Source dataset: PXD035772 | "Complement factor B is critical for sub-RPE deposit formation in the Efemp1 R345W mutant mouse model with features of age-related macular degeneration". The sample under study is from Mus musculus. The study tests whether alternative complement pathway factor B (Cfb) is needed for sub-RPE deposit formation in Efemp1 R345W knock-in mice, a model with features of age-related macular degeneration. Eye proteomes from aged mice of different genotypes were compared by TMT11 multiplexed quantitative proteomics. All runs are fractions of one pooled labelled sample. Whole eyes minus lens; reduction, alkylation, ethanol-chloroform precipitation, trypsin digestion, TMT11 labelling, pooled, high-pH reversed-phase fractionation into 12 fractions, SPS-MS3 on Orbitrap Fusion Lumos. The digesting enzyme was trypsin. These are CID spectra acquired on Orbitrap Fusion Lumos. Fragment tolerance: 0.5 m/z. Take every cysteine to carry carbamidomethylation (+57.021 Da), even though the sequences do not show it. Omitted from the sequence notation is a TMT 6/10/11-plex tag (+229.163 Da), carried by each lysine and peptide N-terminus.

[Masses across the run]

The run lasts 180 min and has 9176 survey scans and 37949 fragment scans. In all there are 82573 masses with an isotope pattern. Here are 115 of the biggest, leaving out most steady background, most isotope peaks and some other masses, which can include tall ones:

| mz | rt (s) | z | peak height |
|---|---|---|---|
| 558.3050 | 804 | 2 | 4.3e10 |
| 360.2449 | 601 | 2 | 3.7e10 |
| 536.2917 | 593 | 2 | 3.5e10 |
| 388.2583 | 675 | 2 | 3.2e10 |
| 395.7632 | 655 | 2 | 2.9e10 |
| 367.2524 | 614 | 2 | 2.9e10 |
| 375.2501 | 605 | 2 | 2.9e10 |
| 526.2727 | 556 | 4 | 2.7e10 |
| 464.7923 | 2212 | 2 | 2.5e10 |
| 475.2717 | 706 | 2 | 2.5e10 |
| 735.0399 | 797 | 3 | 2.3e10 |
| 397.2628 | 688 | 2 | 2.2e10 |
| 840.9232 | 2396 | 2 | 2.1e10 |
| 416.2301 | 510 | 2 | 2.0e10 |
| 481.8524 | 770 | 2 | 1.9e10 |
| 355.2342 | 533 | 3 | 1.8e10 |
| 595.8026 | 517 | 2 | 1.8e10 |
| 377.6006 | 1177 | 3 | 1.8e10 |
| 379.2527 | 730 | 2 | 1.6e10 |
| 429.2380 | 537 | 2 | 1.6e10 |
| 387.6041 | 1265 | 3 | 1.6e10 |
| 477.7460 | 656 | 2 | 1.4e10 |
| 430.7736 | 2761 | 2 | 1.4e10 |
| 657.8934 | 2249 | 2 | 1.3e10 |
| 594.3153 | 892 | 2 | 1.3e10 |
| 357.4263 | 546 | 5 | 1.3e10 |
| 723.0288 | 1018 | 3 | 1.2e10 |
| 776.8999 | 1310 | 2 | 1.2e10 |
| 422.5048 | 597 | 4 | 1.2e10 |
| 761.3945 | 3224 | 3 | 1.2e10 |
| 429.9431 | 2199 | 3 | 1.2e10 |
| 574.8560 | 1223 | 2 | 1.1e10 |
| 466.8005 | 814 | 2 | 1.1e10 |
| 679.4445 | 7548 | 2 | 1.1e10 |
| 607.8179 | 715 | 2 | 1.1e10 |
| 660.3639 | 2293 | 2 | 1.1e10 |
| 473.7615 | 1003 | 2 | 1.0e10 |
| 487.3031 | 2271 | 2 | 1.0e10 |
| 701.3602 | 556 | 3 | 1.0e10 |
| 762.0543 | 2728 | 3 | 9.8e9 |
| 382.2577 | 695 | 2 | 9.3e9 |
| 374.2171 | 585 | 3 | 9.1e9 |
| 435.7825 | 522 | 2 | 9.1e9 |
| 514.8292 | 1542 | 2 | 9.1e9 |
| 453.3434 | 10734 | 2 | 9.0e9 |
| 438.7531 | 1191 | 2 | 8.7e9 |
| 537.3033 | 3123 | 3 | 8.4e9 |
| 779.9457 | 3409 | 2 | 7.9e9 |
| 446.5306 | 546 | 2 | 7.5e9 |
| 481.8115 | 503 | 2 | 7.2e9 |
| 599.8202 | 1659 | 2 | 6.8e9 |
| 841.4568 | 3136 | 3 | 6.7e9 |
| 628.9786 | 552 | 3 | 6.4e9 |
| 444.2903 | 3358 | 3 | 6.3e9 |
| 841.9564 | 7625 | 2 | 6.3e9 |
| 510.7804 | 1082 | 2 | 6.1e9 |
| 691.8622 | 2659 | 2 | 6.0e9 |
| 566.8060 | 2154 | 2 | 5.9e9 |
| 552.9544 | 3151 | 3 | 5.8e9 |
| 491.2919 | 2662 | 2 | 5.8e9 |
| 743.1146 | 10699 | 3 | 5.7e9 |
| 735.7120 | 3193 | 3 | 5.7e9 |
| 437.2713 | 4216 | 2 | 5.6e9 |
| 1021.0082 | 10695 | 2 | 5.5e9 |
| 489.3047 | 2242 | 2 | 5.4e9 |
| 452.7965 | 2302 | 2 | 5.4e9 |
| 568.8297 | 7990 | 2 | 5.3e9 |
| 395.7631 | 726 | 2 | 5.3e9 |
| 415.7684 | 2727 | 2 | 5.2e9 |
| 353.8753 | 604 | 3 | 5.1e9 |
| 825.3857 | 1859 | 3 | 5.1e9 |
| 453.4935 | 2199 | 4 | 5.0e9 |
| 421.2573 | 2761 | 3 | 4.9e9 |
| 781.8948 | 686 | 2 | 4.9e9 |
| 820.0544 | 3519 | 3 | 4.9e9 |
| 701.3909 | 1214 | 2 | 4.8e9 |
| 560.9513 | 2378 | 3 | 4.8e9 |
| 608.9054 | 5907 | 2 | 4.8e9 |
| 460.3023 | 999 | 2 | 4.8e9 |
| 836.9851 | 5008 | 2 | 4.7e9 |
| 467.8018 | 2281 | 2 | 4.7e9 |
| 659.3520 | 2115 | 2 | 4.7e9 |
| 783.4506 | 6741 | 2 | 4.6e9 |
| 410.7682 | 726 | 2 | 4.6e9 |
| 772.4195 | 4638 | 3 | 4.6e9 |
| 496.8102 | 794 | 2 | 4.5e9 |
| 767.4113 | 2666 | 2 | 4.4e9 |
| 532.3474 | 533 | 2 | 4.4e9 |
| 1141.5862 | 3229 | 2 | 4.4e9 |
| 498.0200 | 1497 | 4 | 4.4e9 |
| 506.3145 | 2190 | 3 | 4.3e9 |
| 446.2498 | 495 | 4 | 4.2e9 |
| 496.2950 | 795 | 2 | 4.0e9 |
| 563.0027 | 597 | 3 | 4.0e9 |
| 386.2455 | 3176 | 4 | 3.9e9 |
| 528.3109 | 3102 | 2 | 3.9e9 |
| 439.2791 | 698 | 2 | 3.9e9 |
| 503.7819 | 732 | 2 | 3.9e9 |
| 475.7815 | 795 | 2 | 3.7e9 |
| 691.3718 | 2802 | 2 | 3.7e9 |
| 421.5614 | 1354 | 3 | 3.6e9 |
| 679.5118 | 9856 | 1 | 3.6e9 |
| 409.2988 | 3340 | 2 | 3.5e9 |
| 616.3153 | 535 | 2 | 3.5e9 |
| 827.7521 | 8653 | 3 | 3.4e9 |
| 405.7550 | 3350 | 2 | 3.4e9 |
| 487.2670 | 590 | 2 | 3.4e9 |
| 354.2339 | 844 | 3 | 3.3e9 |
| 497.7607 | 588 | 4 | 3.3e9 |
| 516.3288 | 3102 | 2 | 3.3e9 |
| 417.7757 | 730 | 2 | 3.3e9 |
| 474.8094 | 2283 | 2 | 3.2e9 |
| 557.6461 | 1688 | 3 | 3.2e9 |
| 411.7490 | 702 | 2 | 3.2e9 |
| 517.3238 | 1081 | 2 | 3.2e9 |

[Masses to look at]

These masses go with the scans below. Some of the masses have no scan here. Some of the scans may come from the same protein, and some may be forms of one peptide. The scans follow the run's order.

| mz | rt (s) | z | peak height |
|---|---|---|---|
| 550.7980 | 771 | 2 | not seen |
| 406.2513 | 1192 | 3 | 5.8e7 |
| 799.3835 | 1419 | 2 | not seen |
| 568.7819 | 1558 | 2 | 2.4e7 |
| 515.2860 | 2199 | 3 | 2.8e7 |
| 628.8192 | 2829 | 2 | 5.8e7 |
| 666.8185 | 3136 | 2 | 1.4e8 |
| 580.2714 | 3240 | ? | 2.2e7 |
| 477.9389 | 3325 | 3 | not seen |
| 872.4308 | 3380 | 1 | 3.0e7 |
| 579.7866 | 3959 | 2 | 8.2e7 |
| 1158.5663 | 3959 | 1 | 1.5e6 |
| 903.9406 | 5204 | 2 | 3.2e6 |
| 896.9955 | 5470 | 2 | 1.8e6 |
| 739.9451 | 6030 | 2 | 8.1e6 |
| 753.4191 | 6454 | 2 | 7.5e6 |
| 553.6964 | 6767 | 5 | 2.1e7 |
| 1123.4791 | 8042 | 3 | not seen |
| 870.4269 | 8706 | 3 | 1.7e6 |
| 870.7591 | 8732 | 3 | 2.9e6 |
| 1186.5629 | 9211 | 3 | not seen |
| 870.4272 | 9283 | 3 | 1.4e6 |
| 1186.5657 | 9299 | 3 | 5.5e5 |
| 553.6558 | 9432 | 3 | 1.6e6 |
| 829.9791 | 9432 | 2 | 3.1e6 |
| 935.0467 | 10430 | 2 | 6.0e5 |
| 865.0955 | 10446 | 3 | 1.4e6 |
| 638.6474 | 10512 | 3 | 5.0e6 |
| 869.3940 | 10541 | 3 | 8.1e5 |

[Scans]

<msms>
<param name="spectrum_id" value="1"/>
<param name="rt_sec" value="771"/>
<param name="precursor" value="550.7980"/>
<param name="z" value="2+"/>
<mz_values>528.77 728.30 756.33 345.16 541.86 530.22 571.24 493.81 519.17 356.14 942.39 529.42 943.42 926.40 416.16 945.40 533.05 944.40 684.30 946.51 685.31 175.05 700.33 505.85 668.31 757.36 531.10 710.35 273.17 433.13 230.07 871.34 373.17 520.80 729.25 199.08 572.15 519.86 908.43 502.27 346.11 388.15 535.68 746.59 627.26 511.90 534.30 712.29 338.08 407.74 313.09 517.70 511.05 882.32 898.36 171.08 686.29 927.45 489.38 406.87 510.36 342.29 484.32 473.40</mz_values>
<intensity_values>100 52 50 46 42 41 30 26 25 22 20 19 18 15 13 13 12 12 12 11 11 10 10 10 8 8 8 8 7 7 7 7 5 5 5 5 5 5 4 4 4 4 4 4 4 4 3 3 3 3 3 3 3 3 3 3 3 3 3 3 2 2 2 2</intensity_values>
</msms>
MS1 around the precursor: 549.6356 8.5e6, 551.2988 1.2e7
Candidate peptides: {"DANPTPTR": "98%"}
Source protein: Oxysterol-binding protein-related protein 8 (Osbpl8, B9EJ86)
Fragment assignments:
728.30 b5
756.33 y7
345.16 b1
541.86 parent-H2O++
530.22 b3
571.24 y5
356.14 y3-NH3
926.40 b7
416.16 b2
685.31 y6
175.05 y1
700.33 a5
668.31 y6-NH3
757.36 y7 iso1
531.10 b3 iso1
710.35 b5-H2O
373.17 y3
729.25 b5 iso1
572.15 y5 iso1
908.43 b7-H2O
502.27 a3
388.15 a2
627.26 b4
686.29 y6 iso1
927.45 b7 iso1

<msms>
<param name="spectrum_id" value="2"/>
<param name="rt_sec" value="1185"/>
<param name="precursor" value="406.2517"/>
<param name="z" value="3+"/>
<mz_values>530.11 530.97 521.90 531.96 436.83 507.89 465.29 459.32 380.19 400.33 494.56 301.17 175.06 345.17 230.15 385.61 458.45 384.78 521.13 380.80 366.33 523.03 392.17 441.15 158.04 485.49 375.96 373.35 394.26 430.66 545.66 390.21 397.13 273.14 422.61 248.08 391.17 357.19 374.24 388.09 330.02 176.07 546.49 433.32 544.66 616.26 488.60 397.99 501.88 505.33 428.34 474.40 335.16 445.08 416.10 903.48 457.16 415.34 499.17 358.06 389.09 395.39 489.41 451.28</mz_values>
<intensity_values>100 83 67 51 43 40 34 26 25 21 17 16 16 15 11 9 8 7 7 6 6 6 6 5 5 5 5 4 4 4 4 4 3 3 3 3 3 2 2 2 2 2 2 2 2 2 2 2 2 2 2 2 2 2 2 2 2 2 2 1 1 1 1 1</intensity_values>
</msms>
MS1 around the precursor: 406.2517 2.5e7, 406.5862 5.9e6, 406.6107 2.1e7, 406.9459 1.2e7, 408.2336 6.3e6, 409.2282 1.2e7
Candidate peptides: {"DGKP(ox)GLR": "65%"}
Source protein: Collagen alpha-1(XVI) chain (Col16a1, Q8BLX7), if the peptide is right
Fragment assignments:
521.90 b6++
436.83 y6++ or b4++
465.29 b5++
380.19 b3++
400.33 parent-H2O+++
175.06 y1
345.17 y3 or b1
458.45 y4
158.04 y1-NH3

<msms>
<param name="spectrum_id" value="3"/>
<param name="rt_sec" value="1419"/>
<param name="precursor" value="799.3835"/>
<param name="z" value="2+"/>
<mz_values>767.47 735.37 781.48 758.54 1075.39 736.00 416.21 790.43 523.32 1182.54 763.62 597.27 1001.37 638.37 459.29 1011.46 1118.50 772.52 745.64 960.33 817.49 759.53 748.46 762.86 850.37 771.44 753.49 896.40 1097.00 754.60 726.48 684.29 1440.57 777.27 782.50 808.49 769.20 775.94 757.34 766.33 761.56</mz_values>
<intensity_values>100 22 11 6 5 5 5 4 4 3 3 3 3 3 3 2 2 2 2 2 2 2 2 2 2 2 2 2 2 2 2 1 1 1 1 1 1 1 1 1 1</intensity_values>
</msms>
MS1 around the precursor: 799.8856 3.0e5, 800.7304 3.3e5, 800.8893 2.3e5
Candidate peptides: {"ADGQM(ox)PDDM(ox)K": "99%"}
Source protein: Rhodopsin kinase GRK1 (Grk1, Q9WVL4)
Fragment assignments:
735.37 y4-H2O
1075.39 b8
416.21 b2
790.43 parent-H2O++
523.32 y2
1182.54 y8
638.37 y3
960.33 b7
817.49 a6
748.46 b5

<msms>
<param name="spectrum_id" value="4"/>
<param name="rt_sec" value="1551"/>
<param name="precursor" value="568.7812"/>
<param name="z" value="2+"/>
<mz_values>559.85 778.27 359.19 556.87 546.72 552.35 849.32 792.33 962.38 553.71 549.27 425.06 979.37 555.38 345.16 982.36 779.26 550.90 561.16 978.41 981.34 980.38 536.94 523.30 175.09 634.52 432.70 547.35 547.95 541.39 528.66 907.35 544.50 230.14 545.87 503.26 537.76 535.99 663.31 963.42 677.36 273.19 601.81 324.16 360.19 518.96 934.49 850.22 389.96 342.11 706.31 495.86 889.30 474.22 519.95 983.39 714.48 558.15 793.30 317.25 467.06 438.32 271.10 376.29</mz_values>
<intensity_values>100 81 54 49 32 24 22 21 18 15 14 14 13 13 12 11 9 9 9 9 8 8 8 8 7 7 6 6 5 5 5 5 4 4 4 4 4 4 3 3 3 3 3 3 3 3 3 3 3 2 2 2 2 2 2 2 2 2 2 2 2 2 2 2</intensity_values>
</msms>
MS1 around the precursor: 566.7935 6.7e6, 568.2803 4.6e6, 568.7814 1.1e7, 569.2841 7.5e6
Candidate peptides: {"DGTCDALR": "98%"}
Source protein: Rhodopsin kinase GRK1 (Grk1, Q9WVL4)
Fragment assignments:
559.85 parent-H2O++
778.27 b5
359.19 y3
849.32 b6
792.33 y7
962.38 b7
345.16 b1
779.26 b5 iso1
175.09 y1
503.26 b3
663.31 b4
963.42 b7 iso1
360.19 y3 iso1
850.22 b6 iso1
342.11 y3-NH3
474.22 y4
793.30 y7 iso1
317.25 a1
271.10 y2-NH3

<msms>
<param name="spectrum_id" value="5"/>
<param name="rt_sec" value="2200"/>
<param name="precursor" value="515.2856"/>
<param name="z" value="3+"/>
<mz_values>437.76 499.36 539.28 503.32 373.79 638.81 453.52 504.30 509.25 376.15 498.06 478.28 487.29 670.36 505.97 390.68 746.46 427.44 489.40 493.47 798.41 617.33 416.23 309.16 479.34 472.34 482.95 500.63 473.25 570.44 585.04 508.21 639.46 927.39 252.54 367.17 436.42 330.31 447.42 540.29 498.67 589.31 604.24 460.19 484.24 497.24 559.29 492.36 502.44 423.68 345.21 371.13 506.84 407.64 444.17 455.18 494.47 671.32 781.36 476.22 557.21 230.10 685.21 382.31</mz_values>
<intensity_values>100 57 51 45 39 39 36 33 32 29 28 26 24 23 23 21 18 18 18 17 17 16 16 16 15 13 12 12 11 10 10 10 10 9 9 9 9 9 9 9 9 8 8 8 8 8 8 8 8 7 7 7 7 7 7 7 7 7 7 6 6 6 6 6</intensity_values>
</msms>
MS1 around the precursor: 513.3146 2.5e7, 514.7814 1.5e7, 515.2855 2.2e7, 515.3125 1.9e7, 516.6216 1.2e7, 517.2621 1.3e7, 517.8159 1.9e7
Candidate peptides: {"HHLEQMYK": "99%"}
Source protein: Transmembrane protein 201 (Tmem201, A2A8U2)
Fragment assignments:
437.76 b5++
539.28 y2
503.32 b6++
373.79 b4++
509.25 parent-H2O+++
376.15 y1
670.36 y3
746.46 b4
798.41 y4
617.33 b3
309.16 b3++
585.04 b7++
927.39 y5
252.54 b2++
367.17 b1
540.29 y2 iso1
589.31 a3 or y7++
455.18 y5-H2O++
671.32 y3 iso1
781.36 y4-NH3
476.22 a2

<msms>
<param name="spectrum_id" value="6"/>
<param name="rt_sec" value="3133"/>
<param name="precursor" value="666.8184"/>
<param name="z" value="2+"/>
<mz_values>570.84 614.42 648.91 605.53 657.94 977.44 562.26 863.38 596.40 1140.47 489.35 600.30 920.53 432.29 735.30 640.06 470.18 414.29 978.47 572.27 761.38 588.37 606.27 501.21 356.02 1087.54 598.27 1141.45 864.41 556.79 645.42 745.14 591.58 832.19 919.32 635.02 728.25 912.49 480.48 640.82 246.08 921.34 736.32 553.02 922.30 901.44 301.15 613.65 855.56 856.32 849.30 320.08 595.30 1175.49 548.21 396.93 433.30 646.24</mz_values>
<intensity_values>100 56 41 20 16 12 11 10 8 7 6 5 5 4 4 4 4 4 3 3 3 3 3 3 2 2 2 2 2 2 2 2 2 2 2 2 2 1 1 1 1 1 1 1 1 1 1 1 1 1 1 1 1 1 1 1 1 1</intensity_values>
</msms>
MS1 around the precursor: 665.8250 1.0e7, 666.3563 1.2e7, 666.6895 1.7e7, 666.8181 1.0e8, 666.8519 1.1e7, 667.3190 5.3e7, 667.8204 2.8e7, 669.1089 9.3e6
Candidate peptides: {"ALSSM(ox)GANYSS": "99%"}
Source protein: Troponin T, fast skeletal muscle (Tnnt3, Q9QZ47)
Fragment assignments:
657.94 parent-H2O++
977.44 b8
863.38 b7
1140.47 b9
735.30 b5
470.18 y4
414.29 b2
978.47 b8 iso1
588.37 b4
501.21 b3
356.02 y3
598.27 y6
1141.45 b9 iso1
864.41 b7 iso1
736.32 b5 iso1

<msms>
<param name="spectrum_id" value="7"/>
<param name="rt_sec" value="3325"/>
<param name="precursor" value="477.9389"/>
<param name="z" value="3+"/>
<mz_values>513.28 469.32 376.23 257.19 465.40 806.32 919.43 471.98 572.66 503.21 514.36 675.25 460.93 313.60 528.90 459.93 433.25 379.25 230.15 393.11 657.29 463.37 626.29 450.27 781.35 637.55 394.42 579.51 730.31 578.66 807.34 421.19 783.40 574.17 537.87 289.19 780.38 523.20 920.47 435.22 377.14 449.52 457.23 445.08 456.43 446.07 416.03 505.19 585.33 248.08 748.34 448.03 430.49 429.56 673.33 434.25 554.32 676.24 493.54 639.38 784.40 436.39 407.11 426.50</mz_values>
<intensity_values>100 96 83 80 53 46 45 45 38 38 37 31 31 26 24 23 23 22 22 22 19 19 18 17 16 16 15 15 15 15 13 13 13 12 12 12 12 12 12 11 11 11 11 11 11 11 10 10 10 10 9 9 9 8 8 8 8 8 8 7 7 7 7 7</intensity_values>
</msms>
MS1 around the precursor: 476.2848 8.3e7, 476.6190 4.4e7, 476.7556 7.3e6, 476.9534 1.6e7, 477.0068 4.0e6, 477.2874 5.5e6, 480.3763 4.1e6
Candidate peptides: {"GTDATMLHK": "99%"}
Source protein: Unconventional myosin-VIIa (Myo7a, P97479)
Fragment assignments:
513.28 y2
376.23 y1
257.19 y2++
465.40 y6++
806.32 b6
919.43 b7
471.98 parent-H2O+++
503.21 b3
514.36 y2 iso1
675.25 b5
528.90 b8++
379.25 y4++
657.29 b5-H2O
626.29 y3
807.34 b6 iso1
574.17 b4
523.20 y7++
920.47 b7 iso1
377.14 y1 iso1
676.24 b5 iso1

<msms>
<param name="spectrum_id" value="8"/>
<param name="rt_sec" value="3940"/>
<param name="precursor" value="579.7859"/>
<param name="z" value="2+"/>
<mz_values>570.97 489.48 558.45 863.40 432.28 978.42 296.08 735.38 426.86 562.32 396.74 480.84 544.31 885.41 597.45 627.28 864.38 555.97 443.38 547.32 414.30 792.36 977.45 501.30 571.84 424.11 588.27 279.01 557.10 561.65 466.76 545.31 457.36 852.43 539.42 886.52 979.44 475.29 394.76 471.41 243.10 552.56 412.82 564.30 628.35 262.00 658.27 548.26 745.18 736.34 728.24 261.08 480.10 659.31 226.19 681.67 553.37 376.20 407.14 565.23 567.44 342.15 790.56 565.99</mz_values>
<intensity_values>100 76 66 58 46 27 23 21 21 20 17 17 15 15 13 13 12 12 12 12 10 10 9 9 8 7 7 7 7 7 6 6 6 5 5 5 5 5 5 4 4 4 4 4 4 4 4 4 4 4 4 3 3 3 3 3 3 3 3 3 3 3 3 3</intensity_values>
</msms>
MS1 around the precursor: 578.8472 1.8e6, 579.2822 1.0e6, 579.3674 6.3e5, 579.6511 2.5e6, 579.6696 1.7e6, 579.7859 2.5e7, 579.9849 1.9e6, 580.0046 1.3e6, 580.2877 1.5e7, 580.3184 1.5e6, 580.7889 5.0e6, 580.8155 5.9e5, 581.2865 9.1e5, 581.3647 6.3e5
Against scan 6, the neutral mass is about 174.07 Da lighter. Shared peaks include that scan's b2, b3, b4, b5, b7 and b8. Moved by the same mass: that scan's y4 to 296.08 (y2 here), y6 to 424.11 (y4 here).
Candidate peptides: {"ALSSM(ox)GANY": "99%"}
Source protein: Troponin T, fast skeletal muscle (Tnnt3, Q9QZ47)
Fragment assignments:
570.97 parent-H2O++
863.40 b7
296.08 y2
735.38 b5
864.38 b7 iso1
414.30 b2
792.36 b6
977.45 b8
501.30 b3
424.11 y4
588.27 b4
279.01 y2-NH3
658.27 y6
745.18 y7
736.34 b5 iso1
728.24 y7-NH3
407.14 y4-NH3

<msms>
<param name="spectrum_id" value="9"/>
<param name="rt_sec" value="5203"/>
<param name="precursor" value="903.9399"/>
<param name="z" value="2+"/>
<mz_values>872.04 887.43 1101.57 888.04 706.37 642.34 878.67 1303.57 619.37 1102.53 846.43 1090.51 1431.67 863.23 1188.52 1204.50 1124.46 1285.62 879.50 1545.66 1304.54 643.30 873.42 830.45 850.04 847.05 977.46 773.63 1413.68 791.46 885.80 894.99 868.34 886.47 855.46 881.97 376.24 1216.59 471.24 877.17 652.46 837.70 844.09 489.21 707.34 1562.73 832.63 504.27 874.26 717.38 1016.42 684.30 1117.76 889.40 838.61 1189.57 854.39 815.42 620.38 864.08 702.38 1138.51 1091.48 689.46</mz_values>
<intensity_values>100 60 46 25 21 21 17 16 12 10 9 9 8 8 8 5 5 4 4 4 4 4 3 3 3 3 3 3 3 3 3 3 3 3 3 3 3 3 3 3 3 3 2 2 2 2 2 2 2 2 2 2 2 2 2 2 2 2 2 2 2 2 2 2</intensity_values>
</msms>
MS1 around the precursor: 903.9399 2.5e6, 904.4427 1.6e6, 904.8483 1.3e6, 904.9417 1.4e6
Candidate peptides: {"DM(ox)VDPVNGDTLTER": "90%"}
Source protein: Nitric oxide synthase-interacting protein (Nosip, Q9D6T0)
Fragment assignments:
887.43 y8-H2O
1101.57 y10
706.37 b4
619.37 y5
1102.53 y10 iso1
1188.52 b9
791.46 y7
894.99 parent-H2O++
1216.59 y11
707.34 b4 iso1
717.38 y6-NH3
1016.42 b7
1189.57 b9 iso1
620.38 y5 iso1
689.46 b4-NH3

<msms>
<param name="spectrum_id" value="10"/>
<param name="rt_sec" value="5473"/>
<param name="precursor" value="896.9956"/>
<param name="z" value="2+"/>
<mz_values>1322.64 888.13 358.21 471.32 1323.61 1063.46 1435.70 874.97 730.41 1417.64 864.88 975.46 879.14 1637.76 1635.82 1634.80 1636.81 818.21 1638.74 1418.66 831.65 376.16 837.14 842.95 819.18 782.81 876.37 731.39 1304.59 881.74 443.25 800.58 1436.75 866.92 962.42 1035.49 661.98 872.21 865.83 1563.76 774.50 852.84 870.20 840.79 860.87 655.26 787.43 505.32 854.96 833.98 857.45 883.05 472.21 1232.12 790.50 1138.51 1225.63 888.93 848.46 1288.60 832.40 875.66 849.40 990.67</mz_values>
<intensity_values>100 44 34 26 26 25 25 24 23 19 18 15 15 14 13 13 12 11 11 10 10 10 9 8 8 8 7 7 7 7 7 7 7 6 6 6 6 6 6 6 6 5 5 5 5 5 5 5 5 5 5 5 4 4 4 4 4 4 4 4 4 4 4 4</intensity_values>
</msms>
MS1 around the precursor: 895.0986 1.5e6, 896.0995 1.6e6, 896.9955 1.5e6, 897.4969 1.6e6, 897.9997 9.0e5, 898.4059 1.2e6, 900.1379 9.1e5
Candidate peptides: {"QLPSYSGTPQEK": "99%"}
Source protein: Maestro heat-like repeat-containing protein family member 1 (Mroh1, E0CZ22)
Fragment assignments:
1322.64 y10
888.13 parent-H2O++
358.21 b1
471.32 b2
1323.61 y10 iso1
1063.46 b8
1435.70 y11
730.41 y4
1417.64 b11
975.46 y7
818.21 b5
376.16 y1
731.39 y4 iso1
1304.59 y10-H2O
443.25 a2
1436.75 y11 iso1
962.42 b7
1035.49 a8
661.98 y10++
655.26 b4
505.32 y2
472.21 b2 iso1
790.50 a5
1138.51 y8
1225.63 y9
1288.60 b10

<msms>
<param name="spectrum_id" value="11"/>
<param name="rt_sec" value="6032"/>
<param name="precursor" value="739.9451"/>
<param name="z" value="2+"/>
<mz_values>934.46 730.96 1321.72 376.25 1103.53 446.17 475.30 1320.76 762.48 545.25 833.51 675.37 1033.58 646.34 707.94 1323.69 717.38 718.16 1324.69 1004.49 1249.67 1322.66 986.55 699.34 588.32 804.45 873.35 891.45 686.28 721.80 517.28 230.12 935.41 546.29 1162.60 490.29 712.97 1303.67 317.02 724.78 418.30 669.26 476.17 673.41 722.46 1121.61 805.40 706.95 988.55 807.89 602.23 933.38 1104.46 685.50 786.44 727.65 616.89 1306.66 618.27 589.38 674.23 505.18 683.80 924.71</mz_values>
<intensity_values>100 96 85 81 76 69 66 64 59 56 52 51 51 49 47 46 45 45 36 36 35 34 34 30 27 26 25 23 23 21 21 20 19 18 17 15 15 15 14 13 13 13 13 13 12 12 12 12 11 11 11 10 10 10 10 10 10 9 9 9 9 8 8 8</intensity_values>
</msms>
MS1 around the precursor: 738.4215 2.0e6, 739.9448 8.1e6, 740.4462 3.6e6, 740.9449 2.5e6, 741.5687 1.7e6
Candidate peptides: {"SEVTASSLVK": "99%"}
Source protein: Alpha-adducin (Add1, Q9QYC0)
Fragment assignments:
934.46 y7
730.96 parent-H2O++
376.25 y1
1103.53 b9
446.17 b2
475.30 y2
762.48 y5
545.25 b3
833.51 y6
675.37 y4
1033.58 y8
646.34 b4
717.38 b5
1004.49 b8
699.34 b5-H2O
588.32 y3
804.45 b6
873.35 b7-H2O
891.45 b7
517.28 a3
935.41 y7 iso1
546.29 b3 iso1
1162.60 y9
317.02 b1
418.30 a2
476.17 y2 iso1
805.40 b6 iso1
1104.46 b9 iso1
786.44 b6-H2O
618.27 a4
589.38 y3 iso1

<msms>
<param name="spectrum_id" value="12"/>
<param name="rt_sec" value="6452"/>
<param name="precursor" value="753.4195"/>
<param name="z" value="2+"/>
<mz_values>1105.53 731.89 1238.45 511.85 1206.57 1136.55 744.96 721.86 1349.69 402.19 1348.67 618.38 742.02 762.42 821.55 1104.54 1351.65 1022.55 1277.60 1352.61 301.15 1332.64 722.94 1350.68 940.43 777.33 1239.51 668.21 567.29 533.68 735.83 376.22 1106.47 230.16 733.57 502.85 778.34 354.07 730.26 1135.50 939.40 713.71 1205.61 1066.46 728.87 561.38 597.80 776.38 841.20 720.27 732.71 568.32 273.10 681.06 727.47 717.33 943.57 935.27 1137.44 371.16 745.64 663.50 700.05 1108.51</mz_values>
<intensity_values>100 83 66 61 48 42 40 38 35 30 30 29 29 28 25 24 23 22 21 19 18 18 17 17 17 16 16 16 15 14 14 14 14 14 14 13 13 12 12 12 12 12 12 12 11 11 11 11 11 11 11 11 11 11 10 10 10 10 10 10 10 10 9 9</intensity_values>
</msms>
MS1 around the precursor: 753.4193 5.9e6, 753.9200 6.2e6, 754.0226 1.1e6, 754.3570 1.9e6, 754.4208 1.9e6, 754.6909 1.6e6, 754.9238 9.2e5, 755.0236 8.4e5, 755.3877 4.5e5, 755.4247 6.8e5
Candidate peptides: {"ATPYNYPVPVR": "65%"}
Source protein: NADH dehydrogenase [ubiquinone] 1 alpha subcomplex subunit 3 (Ndufa3, Q9CQ91), if the peptide is right
Fragment assignments:
402.19 b2
1104.54 y9
301.15 b1
567.29 y5
354.07 y3-NH3
730.26 y6
1135.50 b8
939.40 b6
1205.61 y10
776.38 b5
273.10 a1
371.16 y3

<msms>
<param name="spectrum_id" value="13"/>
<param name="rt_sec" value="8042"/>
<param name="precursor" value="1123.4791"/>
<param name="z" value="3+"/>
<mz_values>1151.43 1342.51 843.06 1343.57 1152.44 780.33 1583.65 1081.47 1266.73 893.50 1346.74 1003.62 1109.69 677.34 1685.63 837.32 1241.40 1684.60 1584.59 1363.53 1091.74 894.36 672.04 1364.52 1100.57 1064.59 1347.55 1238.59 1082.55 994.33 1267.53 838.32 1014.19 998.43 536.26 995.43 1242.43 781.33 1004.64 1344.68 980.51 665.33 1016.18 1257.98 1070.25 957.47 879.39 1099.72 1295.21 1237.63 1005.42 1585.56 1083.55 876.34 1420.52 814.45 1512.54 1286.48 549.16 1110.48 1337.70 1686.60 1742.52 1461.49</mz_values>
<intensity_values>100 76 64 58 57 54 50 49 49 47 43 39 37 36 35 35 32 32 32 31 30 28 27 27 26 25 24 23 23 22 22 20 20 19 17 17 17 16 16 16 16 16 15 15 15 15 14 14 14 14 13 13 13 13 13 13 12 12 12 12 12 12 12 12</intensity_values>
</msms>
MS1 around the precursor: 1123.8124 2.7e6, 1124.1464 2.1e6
Candidate peptides: {"DGFQCGPCPDGYTGN(deam)GITCSDVDECK": "85%"}
Source protein: Thrombospondin-4 (Thbs4, Q9Z1T2)
Fragment assignments:
1151.43 b8
1342.51 y9
843.06 y13++ or b13++
1343.57 y9 iso1
1152.44 b8 iso1
780.33 y4
1583.65 b12
1081.47 y7
1266.73 y21++
893.50 y14++
1346.74 y22++
1003.62 y16++
1109.69 y18++
677.34 b4
837.32 b5
1241.40 y8
1684.60 b13 or y13
1584.59 b12 iso1
1363.53 b10
672.04 y9++
1364.52 b10 iso1
1100.57 y18-H2O++
1064.59 b18++
1082.55 y7 iso1
994.33 y6
838.32 b5 iso1
1014.19 b17++
536.26 y2
995.43 y6 iso1
1242.43 y8 iso1
781.33 y4 iso1
665.33 y3
957.47 b16++
879.39 y5
1295.21 b22++
876.34 b6-H2O
1420.52 b11
814.45 y12++
1512.54 y25++ or y11
549.16 b3
1337.70 y22-H2O++

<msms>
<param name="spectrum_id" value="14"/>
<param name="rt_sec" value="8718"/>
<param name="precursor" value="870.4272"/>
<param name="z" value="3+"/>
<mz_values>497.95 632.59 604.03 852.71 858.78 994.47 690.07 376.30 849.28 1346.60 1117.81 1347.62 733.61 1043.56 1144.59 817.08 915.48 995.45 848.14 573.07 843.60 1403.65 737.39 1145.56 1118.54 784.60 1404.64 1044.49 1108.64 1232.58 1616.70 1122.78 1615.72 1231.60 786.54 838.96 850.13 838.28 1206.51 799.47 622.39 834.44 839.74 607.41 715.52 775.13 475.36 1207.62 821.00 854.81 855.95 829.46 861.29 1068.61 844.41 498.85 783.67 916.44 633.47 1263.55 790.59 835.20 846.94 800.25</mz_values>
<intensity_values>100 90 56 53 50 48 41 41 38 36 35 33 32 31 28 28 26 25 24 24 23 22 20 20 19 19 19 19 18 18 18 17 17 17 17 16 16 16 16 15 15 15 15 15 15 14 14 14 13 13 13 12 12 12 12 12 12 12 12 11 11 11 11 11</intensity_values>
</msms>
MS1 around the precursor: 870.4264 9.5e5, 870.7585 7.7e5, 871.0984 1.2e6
Candidate peptides: {"LLMQAEQTSDGPDPCDM(ox)VK": "99%"}
Source protein: Voltage-dependent calcium channel subunit alpha-2/delta-1 (Cacna2d1, O08532)
Fragment assignments:
497.95 y6++
632.59 y9++
604.03 y8++
994.47 y6
690.07 y10++
376.30 y1
1346.60 b10
1117.81 b18++
1347.62 b10 iso1
733.61 y11++
1043.56 b7
1144.59 b8
915.48 b6
995.45 y6 iso1
848.14 y13++ or b14-H2O++
1403.65 b11
737.39 y4
1145.56 b8 iso1
1404.64 b11 iso1
1044.49 b7 iso1
1108.64 b18-H2O++
1616.70 b13 iso1
1615.72 b13
1231.60 b9
786.54 b5
838.96 y13-H2O++
1206.51 y8
799.47 b13-H2O++
622.39 y3
607.41 b9-H2O++
715.52 b4
475.36 y2
1207.62 y8 iso1
916.44 b6 iso1
1263.55 y9

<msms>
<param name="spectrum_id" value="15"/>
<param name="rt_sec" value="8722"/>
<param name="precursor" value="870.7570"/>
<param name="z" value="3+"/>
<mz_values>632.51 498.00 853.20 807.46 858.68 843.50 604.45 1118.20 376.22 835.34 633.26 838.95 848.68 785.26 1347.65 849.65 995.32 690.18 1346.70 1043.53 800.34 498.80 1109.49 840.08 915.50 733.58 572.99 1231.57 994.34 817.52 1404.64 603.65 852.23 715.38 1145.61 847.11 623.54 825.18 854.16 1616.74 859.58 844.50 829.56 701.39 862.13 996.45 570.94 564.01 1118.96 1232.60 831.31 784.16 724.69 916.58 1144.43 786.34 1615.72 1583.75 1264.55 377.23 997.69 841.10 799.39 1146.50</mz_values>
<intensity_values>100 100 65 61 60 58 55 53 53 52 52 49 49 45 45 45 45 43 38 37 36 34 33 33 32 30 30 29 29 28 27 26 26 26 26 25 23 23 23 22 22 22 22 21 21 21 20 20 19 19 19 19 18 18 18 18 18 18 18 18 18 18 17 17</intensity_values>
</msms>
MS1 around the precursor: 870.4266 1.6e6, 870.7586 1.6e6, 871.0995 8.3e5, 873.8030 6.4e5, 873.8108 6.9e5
Candidate peptides: {"LLMQAEQ(deam)TSDGPDPCDM(ox)VK": "30%"}
Source protein: Voltage-dependent calcium channel subunit alpha-2/delta-1 (Cacna2d1, O08532), if the peptide is right
Fragment assignments:
632.51 y9++
498.00 y6++
1118.20 b18++
376.22 y1
848.68 y13++ or b14-H2O++
1347.65 b10
995.32 b16++
690.18 y10++
1109.49 y7
915.50 b6
733.58 y11++
994.34 y6
1404.64 b11
715.38 b4
1145.61 b8
1616.74 b13
784.16 y12++
916.58 b6 iso1
377.23 y1 iso1
1146.50 b8 iso1

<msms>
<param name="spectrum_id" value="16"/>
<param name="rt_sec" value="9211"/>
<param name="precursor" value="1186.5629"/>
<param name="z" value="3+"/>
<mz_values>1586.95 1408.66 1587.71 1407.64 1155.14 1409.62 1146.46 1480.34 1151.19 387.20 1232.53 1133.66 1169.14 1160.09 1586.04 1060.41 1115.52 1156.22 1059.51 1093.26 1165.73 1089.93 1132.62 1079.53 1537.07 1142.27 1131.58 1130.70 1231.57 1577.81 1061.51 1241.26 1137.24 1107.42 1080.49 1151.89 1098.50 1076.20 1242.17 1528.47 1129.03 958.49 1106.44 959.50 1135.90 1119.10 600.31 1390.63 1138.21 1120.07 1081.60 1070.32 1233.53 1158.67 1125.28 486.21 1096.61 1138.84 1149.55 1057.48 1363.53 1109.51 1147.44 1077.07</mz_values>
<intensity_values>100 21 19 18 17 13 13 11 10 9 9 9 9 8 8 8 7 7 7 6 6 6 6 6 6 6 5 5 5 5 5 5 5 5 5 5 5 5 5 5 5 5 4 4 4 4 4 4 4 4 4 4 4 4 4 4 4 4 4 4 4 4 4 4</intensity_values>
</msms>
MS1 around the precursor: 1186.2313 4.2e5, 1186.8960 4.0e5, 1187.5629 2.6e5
Candidate peptides: {"SSDASSESVQTVSQM(ox)EVQSLTATSEAANVPDR via the M+1 peak": "60%", "SSDASSESVQTVSQM(ox)EVQ(deam)SLTATSEAANVPDR": "10%", "SSDASSESVQTVSQ(deam)M(ox)EVQSLTATSEAANVPDR": "10%"}
Source protein: Oxidation resistance protein 1 (Oxr1, Q4KMM3)
Fragment assignments, taking the likeliest candidate:
1407.64 b12
387.20 y3
1586.04 b29++
1059.51 y10
1079.53 b9
1130.70 y11
1231.57 y12
958.49 y9
600.31 y5
1390.63 b12-NH3
1125.28 y21++
486.21 y4

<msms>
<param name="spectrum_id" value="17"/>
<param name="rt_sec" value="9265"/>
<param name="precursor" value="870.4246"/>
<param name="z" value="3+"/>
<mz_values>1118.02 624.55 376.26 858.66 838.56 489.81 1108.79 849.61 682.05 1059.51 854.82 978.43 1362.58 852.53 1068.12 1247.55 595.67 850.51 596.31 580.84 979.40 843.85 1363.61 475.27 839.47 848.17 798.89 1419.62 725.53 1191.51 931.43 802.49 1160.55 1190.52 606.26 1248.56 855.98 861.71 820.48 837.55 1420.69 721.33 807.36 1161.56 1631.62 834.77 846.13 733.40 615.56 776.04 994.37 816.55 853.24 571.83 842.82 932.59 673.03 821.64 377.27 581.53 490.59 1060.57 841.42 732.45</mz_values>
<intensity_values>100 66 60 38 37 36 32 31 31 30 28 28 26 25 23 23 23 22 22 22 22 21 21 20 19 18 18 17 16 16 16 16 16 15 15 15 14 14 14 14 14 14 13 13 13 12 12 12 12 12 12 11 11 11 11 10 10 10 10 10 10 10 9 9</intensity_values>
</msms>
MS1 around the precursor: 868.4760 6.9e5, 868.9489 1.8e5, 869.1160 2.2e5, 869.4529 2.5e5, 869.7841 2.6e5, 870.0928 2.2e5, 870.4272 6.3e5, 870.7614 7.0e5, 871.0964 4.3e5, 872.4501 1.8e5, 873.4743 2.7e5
Candidate peptides: {"LLM(ox)QAEQTSDGPDPCDMVK": "99%"}
Source protein: Voltage-dependent calcium channel subunit alpha-2/delta-1 (Cacna2d1, O08532)
Fragment assignments:
624.55 b9++ or y9++
376.26 y1
489.81 y6++
1108.79 b18-H2O++
682.05 y10++ or b10++
1059.51 b7
978.43 y6
1362.58 y10 or b10
1068.12 b17++
1247.55 y9 or b9
979.40 y6 iso1
475.27 y2
1419.62 b11
725.53 y11++
931.43 b6
802.49 b5
1160.55 b8
1190.52 y8
606.26 y3
1420.69 b11 iso1
721.33 y4
807.36 b13-H2O++
1161.56 b8 iso1
1631.62 b13
776.04 y12++
816.55 b13++
932.59 b6 iso1
673.03 b10-H2O++ or y10-H2O++
377.27 y1 iso1
1060.57 b7 iso1

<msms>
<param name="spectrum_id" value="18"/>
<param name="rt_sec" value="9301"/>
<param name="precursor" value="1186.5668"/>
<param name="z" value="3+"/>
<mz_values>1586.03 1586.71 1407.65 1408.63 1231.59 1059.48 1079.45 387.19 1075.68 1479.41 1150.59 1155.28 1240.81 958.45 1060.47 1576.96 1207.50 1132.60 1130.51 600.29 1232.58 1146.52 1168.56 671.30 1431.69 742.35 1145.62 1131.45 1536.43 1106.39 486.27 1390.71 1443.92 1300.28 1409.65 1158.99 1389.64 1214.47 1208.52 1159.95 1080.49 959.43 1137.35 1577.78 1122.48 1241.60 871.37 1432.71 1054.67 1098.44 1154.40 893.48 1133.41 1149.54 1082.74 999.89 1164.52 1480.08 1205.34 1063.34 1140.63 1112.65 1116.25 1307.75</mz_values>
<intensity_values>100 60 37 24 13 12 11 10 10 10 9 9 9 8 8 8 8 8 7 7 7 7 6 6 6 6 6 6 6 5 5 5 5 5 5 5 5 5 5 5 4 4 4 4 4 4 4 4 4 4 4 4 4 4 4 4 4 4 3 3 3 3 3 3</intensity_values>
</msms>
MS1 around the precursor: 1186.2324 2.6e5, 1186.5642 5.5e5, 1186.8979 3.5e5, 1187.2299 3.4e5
Candidate peptides: {"SSDASSESVQTVSQM(ox)EVQSLTATSEAANVPDR via the M+1 peak": "95%"}
Source protein: Oxidation resistance protein 1 (Oxr1, Q4KMM3)
Fragment assignments:
1586.03 b29++
1407.65 b12
1408.63 b12 iso1
1231.59 y12
1059.48 y10
1079.45 b9
387.19 y3
1075.68 y20++
1479.41 b27++
1240.81 b22-H2O++
958.45 y9
1060.47 y10 iso1
1576.96 b29-H2O++ or y30++
1207.50 b10
1130.51 y11
600.29 y5
1232.58 y12 iso1
671.30 y6
1431.69 y14
742.35 y7
1131.45 y11 iso1
486.27 y4
1390.71 b12-NH3
1300.28 b23++
1389.64 b12-H2O
1208.52 b10 iso1
1080.49 b9 iso1
959.43 y9 iso1
871.37 y8
1432.71 y14 iso1
893.48 b7

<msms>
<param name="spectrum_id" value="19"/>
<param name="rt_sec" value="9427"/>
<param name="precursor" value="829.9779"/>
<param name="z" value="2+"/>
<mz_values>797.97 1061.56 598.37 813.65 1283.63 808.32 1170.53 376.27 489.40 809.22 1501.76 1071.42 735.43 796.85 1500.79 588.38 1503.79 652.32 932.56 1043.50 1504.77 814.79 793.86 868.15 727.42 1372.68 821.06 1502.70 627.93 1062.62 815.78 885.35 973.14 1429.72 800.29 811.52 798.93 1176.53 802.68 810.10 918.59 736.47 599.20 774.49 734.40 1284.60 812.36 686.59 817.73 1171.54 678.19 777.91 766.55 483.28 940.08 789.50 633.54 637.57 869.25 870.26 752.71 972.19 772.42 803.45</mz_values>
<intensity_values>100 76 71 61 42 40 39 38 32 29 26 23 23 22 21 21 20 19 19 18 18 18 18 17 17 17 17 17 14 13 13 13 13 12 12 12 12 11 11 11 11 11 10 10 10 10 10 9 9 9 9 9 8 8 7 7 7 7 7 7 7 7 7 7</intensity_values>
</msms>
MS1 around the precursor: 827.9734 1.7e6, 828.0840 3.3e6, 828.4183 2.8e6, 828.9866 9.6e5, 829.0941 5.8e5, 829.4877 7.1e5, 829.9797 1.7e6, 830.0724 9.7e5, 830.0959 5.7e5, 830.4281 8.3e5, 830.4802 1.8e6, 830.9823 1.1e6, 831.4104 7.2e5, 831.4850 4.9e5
Candidate peptides: {"GPVDETGWVIK": "99%"}
Source protein: Cone cGMP-specific 3',5'-cyclic phosphodiesterase subunit alpha' (Pde6c, Q91ZQ1)
Fragment assignments:
1061.56 y7
598.37 b4
1283.63 b10
1170.53 b9
376.27 y1
489.40 y2
1071.42 b8
588.38 y3
932.56 y6
1043.50 a8 or y7-H2O
727.42 b5
1372.68 y10
821.06 parent-H2O++
1062.62 y7 iso1
885.35 b7
1176.53 y8
599.20 b4 iso1
774.49 y4
1284.60 b10 iso1
1171.54 b9 iso1
483.28 b3

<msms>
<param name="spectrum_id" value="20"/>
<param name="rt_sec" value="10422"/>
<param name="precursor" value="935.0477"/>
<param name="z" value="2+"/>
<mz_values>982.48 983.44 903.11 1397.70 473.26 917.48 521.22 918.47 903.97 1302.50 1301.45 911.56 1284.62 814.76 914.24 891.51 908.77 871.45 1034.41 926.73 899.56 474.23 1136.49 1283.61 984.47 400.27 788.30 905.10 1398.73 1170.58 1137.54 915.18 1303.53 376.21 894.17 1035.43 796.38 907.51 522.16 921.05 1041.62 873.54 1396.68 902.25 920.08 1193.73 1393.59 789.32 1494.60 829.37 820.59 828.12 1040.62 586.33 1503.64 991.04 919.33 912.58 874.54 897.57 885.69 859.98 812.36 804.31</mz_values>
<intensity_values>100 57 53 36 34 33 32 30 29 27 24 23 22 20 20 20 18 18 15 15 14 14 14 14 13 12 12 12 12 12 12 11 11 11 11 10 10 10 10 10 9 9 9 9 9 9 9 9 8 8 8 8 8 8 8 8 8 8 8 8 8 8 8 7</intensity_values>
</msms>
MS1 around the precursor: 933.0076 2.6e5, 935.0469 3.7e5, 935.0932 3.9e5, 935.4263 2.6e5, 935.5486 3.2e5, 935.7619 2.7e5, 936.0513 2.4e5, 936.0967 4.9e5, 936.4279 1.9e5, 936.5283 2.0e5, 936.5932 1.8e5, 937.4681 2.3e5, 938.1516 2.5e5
Candidate peptides: {"ELNLNNIENIPK": "90%"}
Source protein: Leiomodin-3 (Lmod3, E9QA62)
Fragment assignments:
1397.70 y10
473.26 y2
474.23 y2 iso1
1283.61 y9 or b9
1398.73 y10 iso1
1170.58 y8
376.21 y1
796.38 b5-NH3
1396.68 b10
829.37 y5
1040.62 b7
586.33 y3 or b3
812.36 y5-NH3

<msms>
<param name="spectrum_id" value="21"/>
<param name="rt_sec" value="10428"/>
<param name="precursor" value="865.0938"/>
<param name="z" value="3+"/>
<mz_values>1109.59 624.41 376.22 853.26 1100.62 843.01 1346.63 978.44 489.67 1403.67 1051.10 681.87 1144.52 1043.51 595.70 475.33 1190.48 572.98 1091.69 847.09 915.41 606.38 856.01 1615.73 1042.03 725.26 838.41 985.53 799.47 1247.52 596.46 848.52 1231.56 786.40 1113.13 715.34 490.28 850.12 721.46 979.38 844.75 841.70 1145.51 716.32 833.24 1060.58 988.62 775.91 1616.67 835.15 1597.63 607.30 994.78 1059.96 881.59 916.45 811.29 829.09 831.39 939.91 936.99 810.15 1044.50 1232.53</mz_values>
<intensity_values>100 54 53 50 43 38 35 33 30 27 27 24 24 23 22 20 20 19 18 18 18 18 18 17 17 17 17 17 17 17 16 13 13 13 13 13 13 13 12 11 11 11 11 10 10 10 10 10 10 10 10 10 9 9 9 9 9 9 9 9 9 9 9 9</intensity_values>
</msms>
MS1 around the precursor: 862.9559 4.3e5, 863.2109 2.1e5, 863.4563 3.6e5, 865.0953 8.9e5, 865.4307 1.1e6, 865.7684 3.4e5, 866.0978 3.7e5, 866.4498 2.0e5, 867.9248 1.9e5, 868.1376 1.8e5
Relative to scan 17, the neutral mass is about 15.99 Da lighter. Recurring here: scan 17's y2, y3, y4, y6, y6++, y8, y11++ and y12++. Shifted by that mass: scan 17's b5 to 786.40, b6 to 915.41, b7 to 1043.51, b8 to 1144.52, b11 to 1403.67.
Candidate peptides: {"LLMQAEQTSDGPDPCDMVK": "99%"}
Source protein: Voltage-dependent calcium channel subunit alpha-2/delta-1 (Cacna2d1, O08532)
Fragment assignments:
1109.59 b18++
624.41 y9++
376.22 y1
1100.62 b18-H2O++
1346.63 b10
978.44 y6
489.67 y6++
1403.67 b11
1051.10 b17-H2O++
681.87 y10++
1144.52 b8
1043.51 b7
595.70 y8++
475.33 y2
1190.48 y8
915.41 b6
606.38 y3
1615.73 b13
725.26 y11++
985.53 b16-H2O++
799.47 b13-H2O++
1247.52 y9
1231.56 b9
786.40 b5
715.34 b4
721.46 y4
979.38 y6 iso1
1145.51 b8 iso1
775.91 y12++
1616.67 b13 iso1
1059.96 b17++
916.45 b6 iso1
939.91 y15++
936.99 b15++
1044.50 b7 iso1
1232.53 b9 iso1

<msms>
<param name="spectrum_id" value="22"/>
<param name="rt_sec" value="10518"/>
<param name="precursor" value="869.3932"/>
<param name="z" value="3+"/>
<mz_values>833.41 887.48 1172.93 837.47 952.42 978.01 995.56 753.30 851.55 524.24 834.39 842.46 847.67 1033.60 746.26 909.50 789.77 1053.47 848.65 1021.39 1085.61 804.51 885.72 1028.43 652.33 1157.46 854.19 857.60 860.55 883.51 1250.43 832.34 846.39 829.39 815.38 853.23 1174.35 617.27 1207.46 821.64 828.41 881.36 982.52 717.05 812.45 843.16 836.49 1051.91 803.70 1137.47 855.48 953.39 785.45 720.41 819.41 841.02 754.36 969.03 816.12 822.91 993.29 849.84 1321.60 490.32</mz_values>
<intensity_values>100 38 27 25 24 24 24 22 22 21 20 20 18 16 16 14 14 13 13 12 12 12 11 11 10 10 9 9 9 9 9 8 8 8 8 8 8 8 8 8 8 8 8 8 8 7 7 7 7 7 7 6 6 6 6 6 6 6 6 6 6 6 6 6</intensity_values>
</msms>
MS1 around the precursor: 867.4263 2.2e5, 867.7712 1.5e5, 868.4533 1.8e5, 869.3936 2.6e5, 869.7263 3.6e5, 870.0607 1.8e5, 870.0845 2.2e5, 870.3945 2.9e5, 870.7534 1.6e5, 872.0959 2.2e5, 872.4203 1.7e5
Candidate peptides: {"CNDTIPEDFQEFQTQSFDR": "99%"}
Source protein: Thrombospondin-4 (Thbs4, Q9Z1T2)
Fragment assignments:
833.41 b5
887.48 y14++
978.01 b14++
753.30 y6
524.24 y4
834.39 b5 iso1
789.77 b11++
1085.61 b16++
1028.43 y8
652.33 y5
1157.46 y9 or b8-NH3
815.38 b5-H2O
881.36 y7
1051.91 y17++
720.41 b4
754.36 y6 iso1
969.03 b14-H2O++
1321.60 b9

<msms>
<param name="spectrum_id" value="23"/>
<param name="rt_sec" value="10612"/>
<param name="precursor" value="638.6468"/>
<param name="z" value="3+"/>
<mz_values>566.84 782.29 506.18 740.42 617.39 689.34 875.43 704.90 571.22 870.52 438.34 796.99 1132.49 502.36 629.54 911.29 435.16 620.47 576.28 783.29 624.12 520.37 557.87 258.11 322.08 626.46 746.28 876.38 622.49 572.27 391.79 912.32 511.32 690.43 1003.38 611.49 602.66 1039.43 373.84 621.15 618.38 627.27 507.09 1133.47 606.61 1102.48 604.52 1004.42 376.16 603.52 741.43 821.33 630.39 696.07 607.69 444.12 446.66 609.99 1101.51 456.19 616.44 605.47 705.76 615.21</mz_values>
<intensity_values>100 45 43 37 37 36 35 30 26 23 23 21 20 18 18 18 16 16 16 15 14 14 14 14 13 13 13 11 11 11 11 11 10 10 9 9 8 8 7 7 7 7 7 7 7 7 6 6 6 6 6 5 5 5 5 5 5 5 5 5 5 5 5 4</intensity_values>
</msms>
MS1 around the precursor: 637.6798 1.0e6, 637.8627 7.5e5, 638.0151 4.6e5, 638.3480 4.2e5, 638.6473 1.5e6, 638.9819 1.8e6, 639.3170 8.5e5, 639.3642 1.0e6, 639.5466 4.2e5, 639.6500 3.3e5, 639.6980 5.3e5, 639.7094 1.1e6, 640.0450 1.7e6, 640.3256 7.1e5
Candidate peptides: {"W(diox)QIGEQEFEALM(ox)R": "90%"}
Source protein: Alpha-adducin (Add1, Q9QYC0)
Fragment assignments:
566.84 b7++
782.29 y6
506.18 y4
740.42 b10++
689.34 b3
875.43 b5
704.90 b9++
870.52 b12++
438.34 b5++
796.99 b11++
1132.49 b7
502.36 b6++
911.29 y7
435.16 y3
576.28 b2
783.29 y6 iso1
520.37 y8++
557.87 b7-H2O++
322.08 y2
746.28 b4
876.38 b5 iso1
391.79 y6++
912.32 y7 iso1
511.32 y8-H2O++
690.43 b3 iso1
1003.38 b6
1039.43 y8
507.09 y4 iso1
1133.47 b7 iso1
1004.42 b6 iso1
456.19 y7++

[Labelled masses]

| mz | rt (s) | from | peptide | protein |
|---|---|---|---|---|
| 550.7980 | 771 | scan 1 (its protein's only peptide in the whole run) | DANPTPTR | Osbpl8 (rests on one peptide) |
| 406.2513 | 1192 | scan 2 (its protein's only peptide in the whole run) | DGKP(ox)GLR (uncertain) | Col16a1, if the peptide is right (rests on one peptide) |
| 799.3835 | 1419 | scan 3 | ADGQM(ox)PDDM(ox)K | Grk1 |
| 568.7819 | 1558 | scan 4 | DGTCDALR | Grk1 |
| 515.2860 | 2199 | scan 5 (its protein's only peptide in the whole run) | HHLEQMYK | Tmem201 (rests on one peptide) |
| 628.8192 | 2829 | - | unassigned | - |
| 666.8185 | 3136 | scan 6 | ALSSM(ox)GANYSS | Tnnt3 |
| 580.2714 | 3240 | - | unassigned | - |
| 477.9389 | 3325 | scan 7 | GTDATMLHK | Myo7a |
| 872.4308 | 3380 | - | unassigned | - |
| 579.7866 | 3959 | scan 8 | ALSSM(ox)GANY | Tnnt3 |
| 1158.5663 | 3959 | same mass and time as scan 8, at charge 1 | ALSSM(ox)GANY | Tnnt3 |
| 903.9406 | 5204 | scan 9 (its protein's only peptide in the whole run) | DM(ox)VDPVNGDTLTER | Nosip (rests on one peptide) |
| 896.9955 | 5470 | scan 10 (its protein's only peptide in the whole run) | QLPSYSGTPQEK | Mroh1 (rests on one peptide) |
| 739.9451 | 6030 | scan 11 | SEVTASSLVK | Add1 |
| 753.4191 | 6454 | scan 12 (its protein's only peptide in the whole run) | ATPYNYPVPVR (uncertain) | Ndufa3, if the peptide is right (rests on one peptide) |
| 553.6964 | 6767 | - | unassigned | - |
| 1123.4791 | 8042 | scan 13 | DGFQCGPCPDGYTGN(deam)GITCSDVDECK | Thbs4 |
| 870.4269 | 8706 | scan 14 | LLMQAEQTSDGPDPCDM(ox)VK | Cacna2d1 |
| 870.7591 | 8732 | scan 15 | LLMQAEQ(deam)TSDGPDPCDM(ox)VK (only a guess) | Cacna2d1, if the peptide is right |
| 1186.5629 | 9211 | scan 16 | SSDASSESVQTVSQM(ox)EVQSLTATSEAANVPDR via the M+1 peak (modification uncertain) | Oxr1 |
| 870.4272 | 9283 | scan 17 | LLM(ox)QAEQTSDGPDPCDMVK | Cacna2d1 |
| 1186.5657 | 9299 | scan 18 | SSDASSESVQTVSQM(ox)EVQSLTATSEAANVPDR via the M+1 peak | Oxr1 |
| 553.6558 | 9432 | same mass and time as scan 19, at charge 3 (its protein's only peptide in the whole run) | GPVDETGWVIK | Pde6c (rests on one peptide) |
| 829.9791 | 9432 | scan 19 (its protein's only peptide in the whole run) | GPVDETGWVIK | Pde6c (rests on one peptide) |
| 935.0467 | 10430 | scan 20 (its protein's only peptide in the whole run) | ELNLNNIENIPK | Lmod3 (rests on one peptide) |
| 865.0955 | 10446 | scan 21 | LLMQAEQTSDGPDPCDMVK | Cacna2d1 |
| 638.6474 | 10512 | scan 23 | W(diox)QIGEQEFEALM(ox)R | Add1 |
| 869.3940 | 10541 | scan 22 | CNDTIPEDFQEFQTQSFDR | Thbs4 |

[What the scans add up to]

- Scans 3 and 4: 2 peptides of Rhodopsin kinase GRK1 (Grk1, Q9WVL4). These scans cover residues 443-450 and 536-545 of its 564 residues.
- Scans 6 and 8: 2 peptides of Troponin T, fast skeletal muscle (Tnnt3, Q9QZ47). These scans cover residues 160-170 of its 272 residues.
- Scans 11 and 23: 2 peptides of Alpha-adducin (Add1, Q9QYC0). These scans cover residues 190-199 and 370-382 of its 735 residues.
- Scans 13 and 22: 2 peptides of Thrombospondin-4 (Thbs4, Q9Z1T2). These scans cover residues 308-333 and 942-960 of its 963 residues.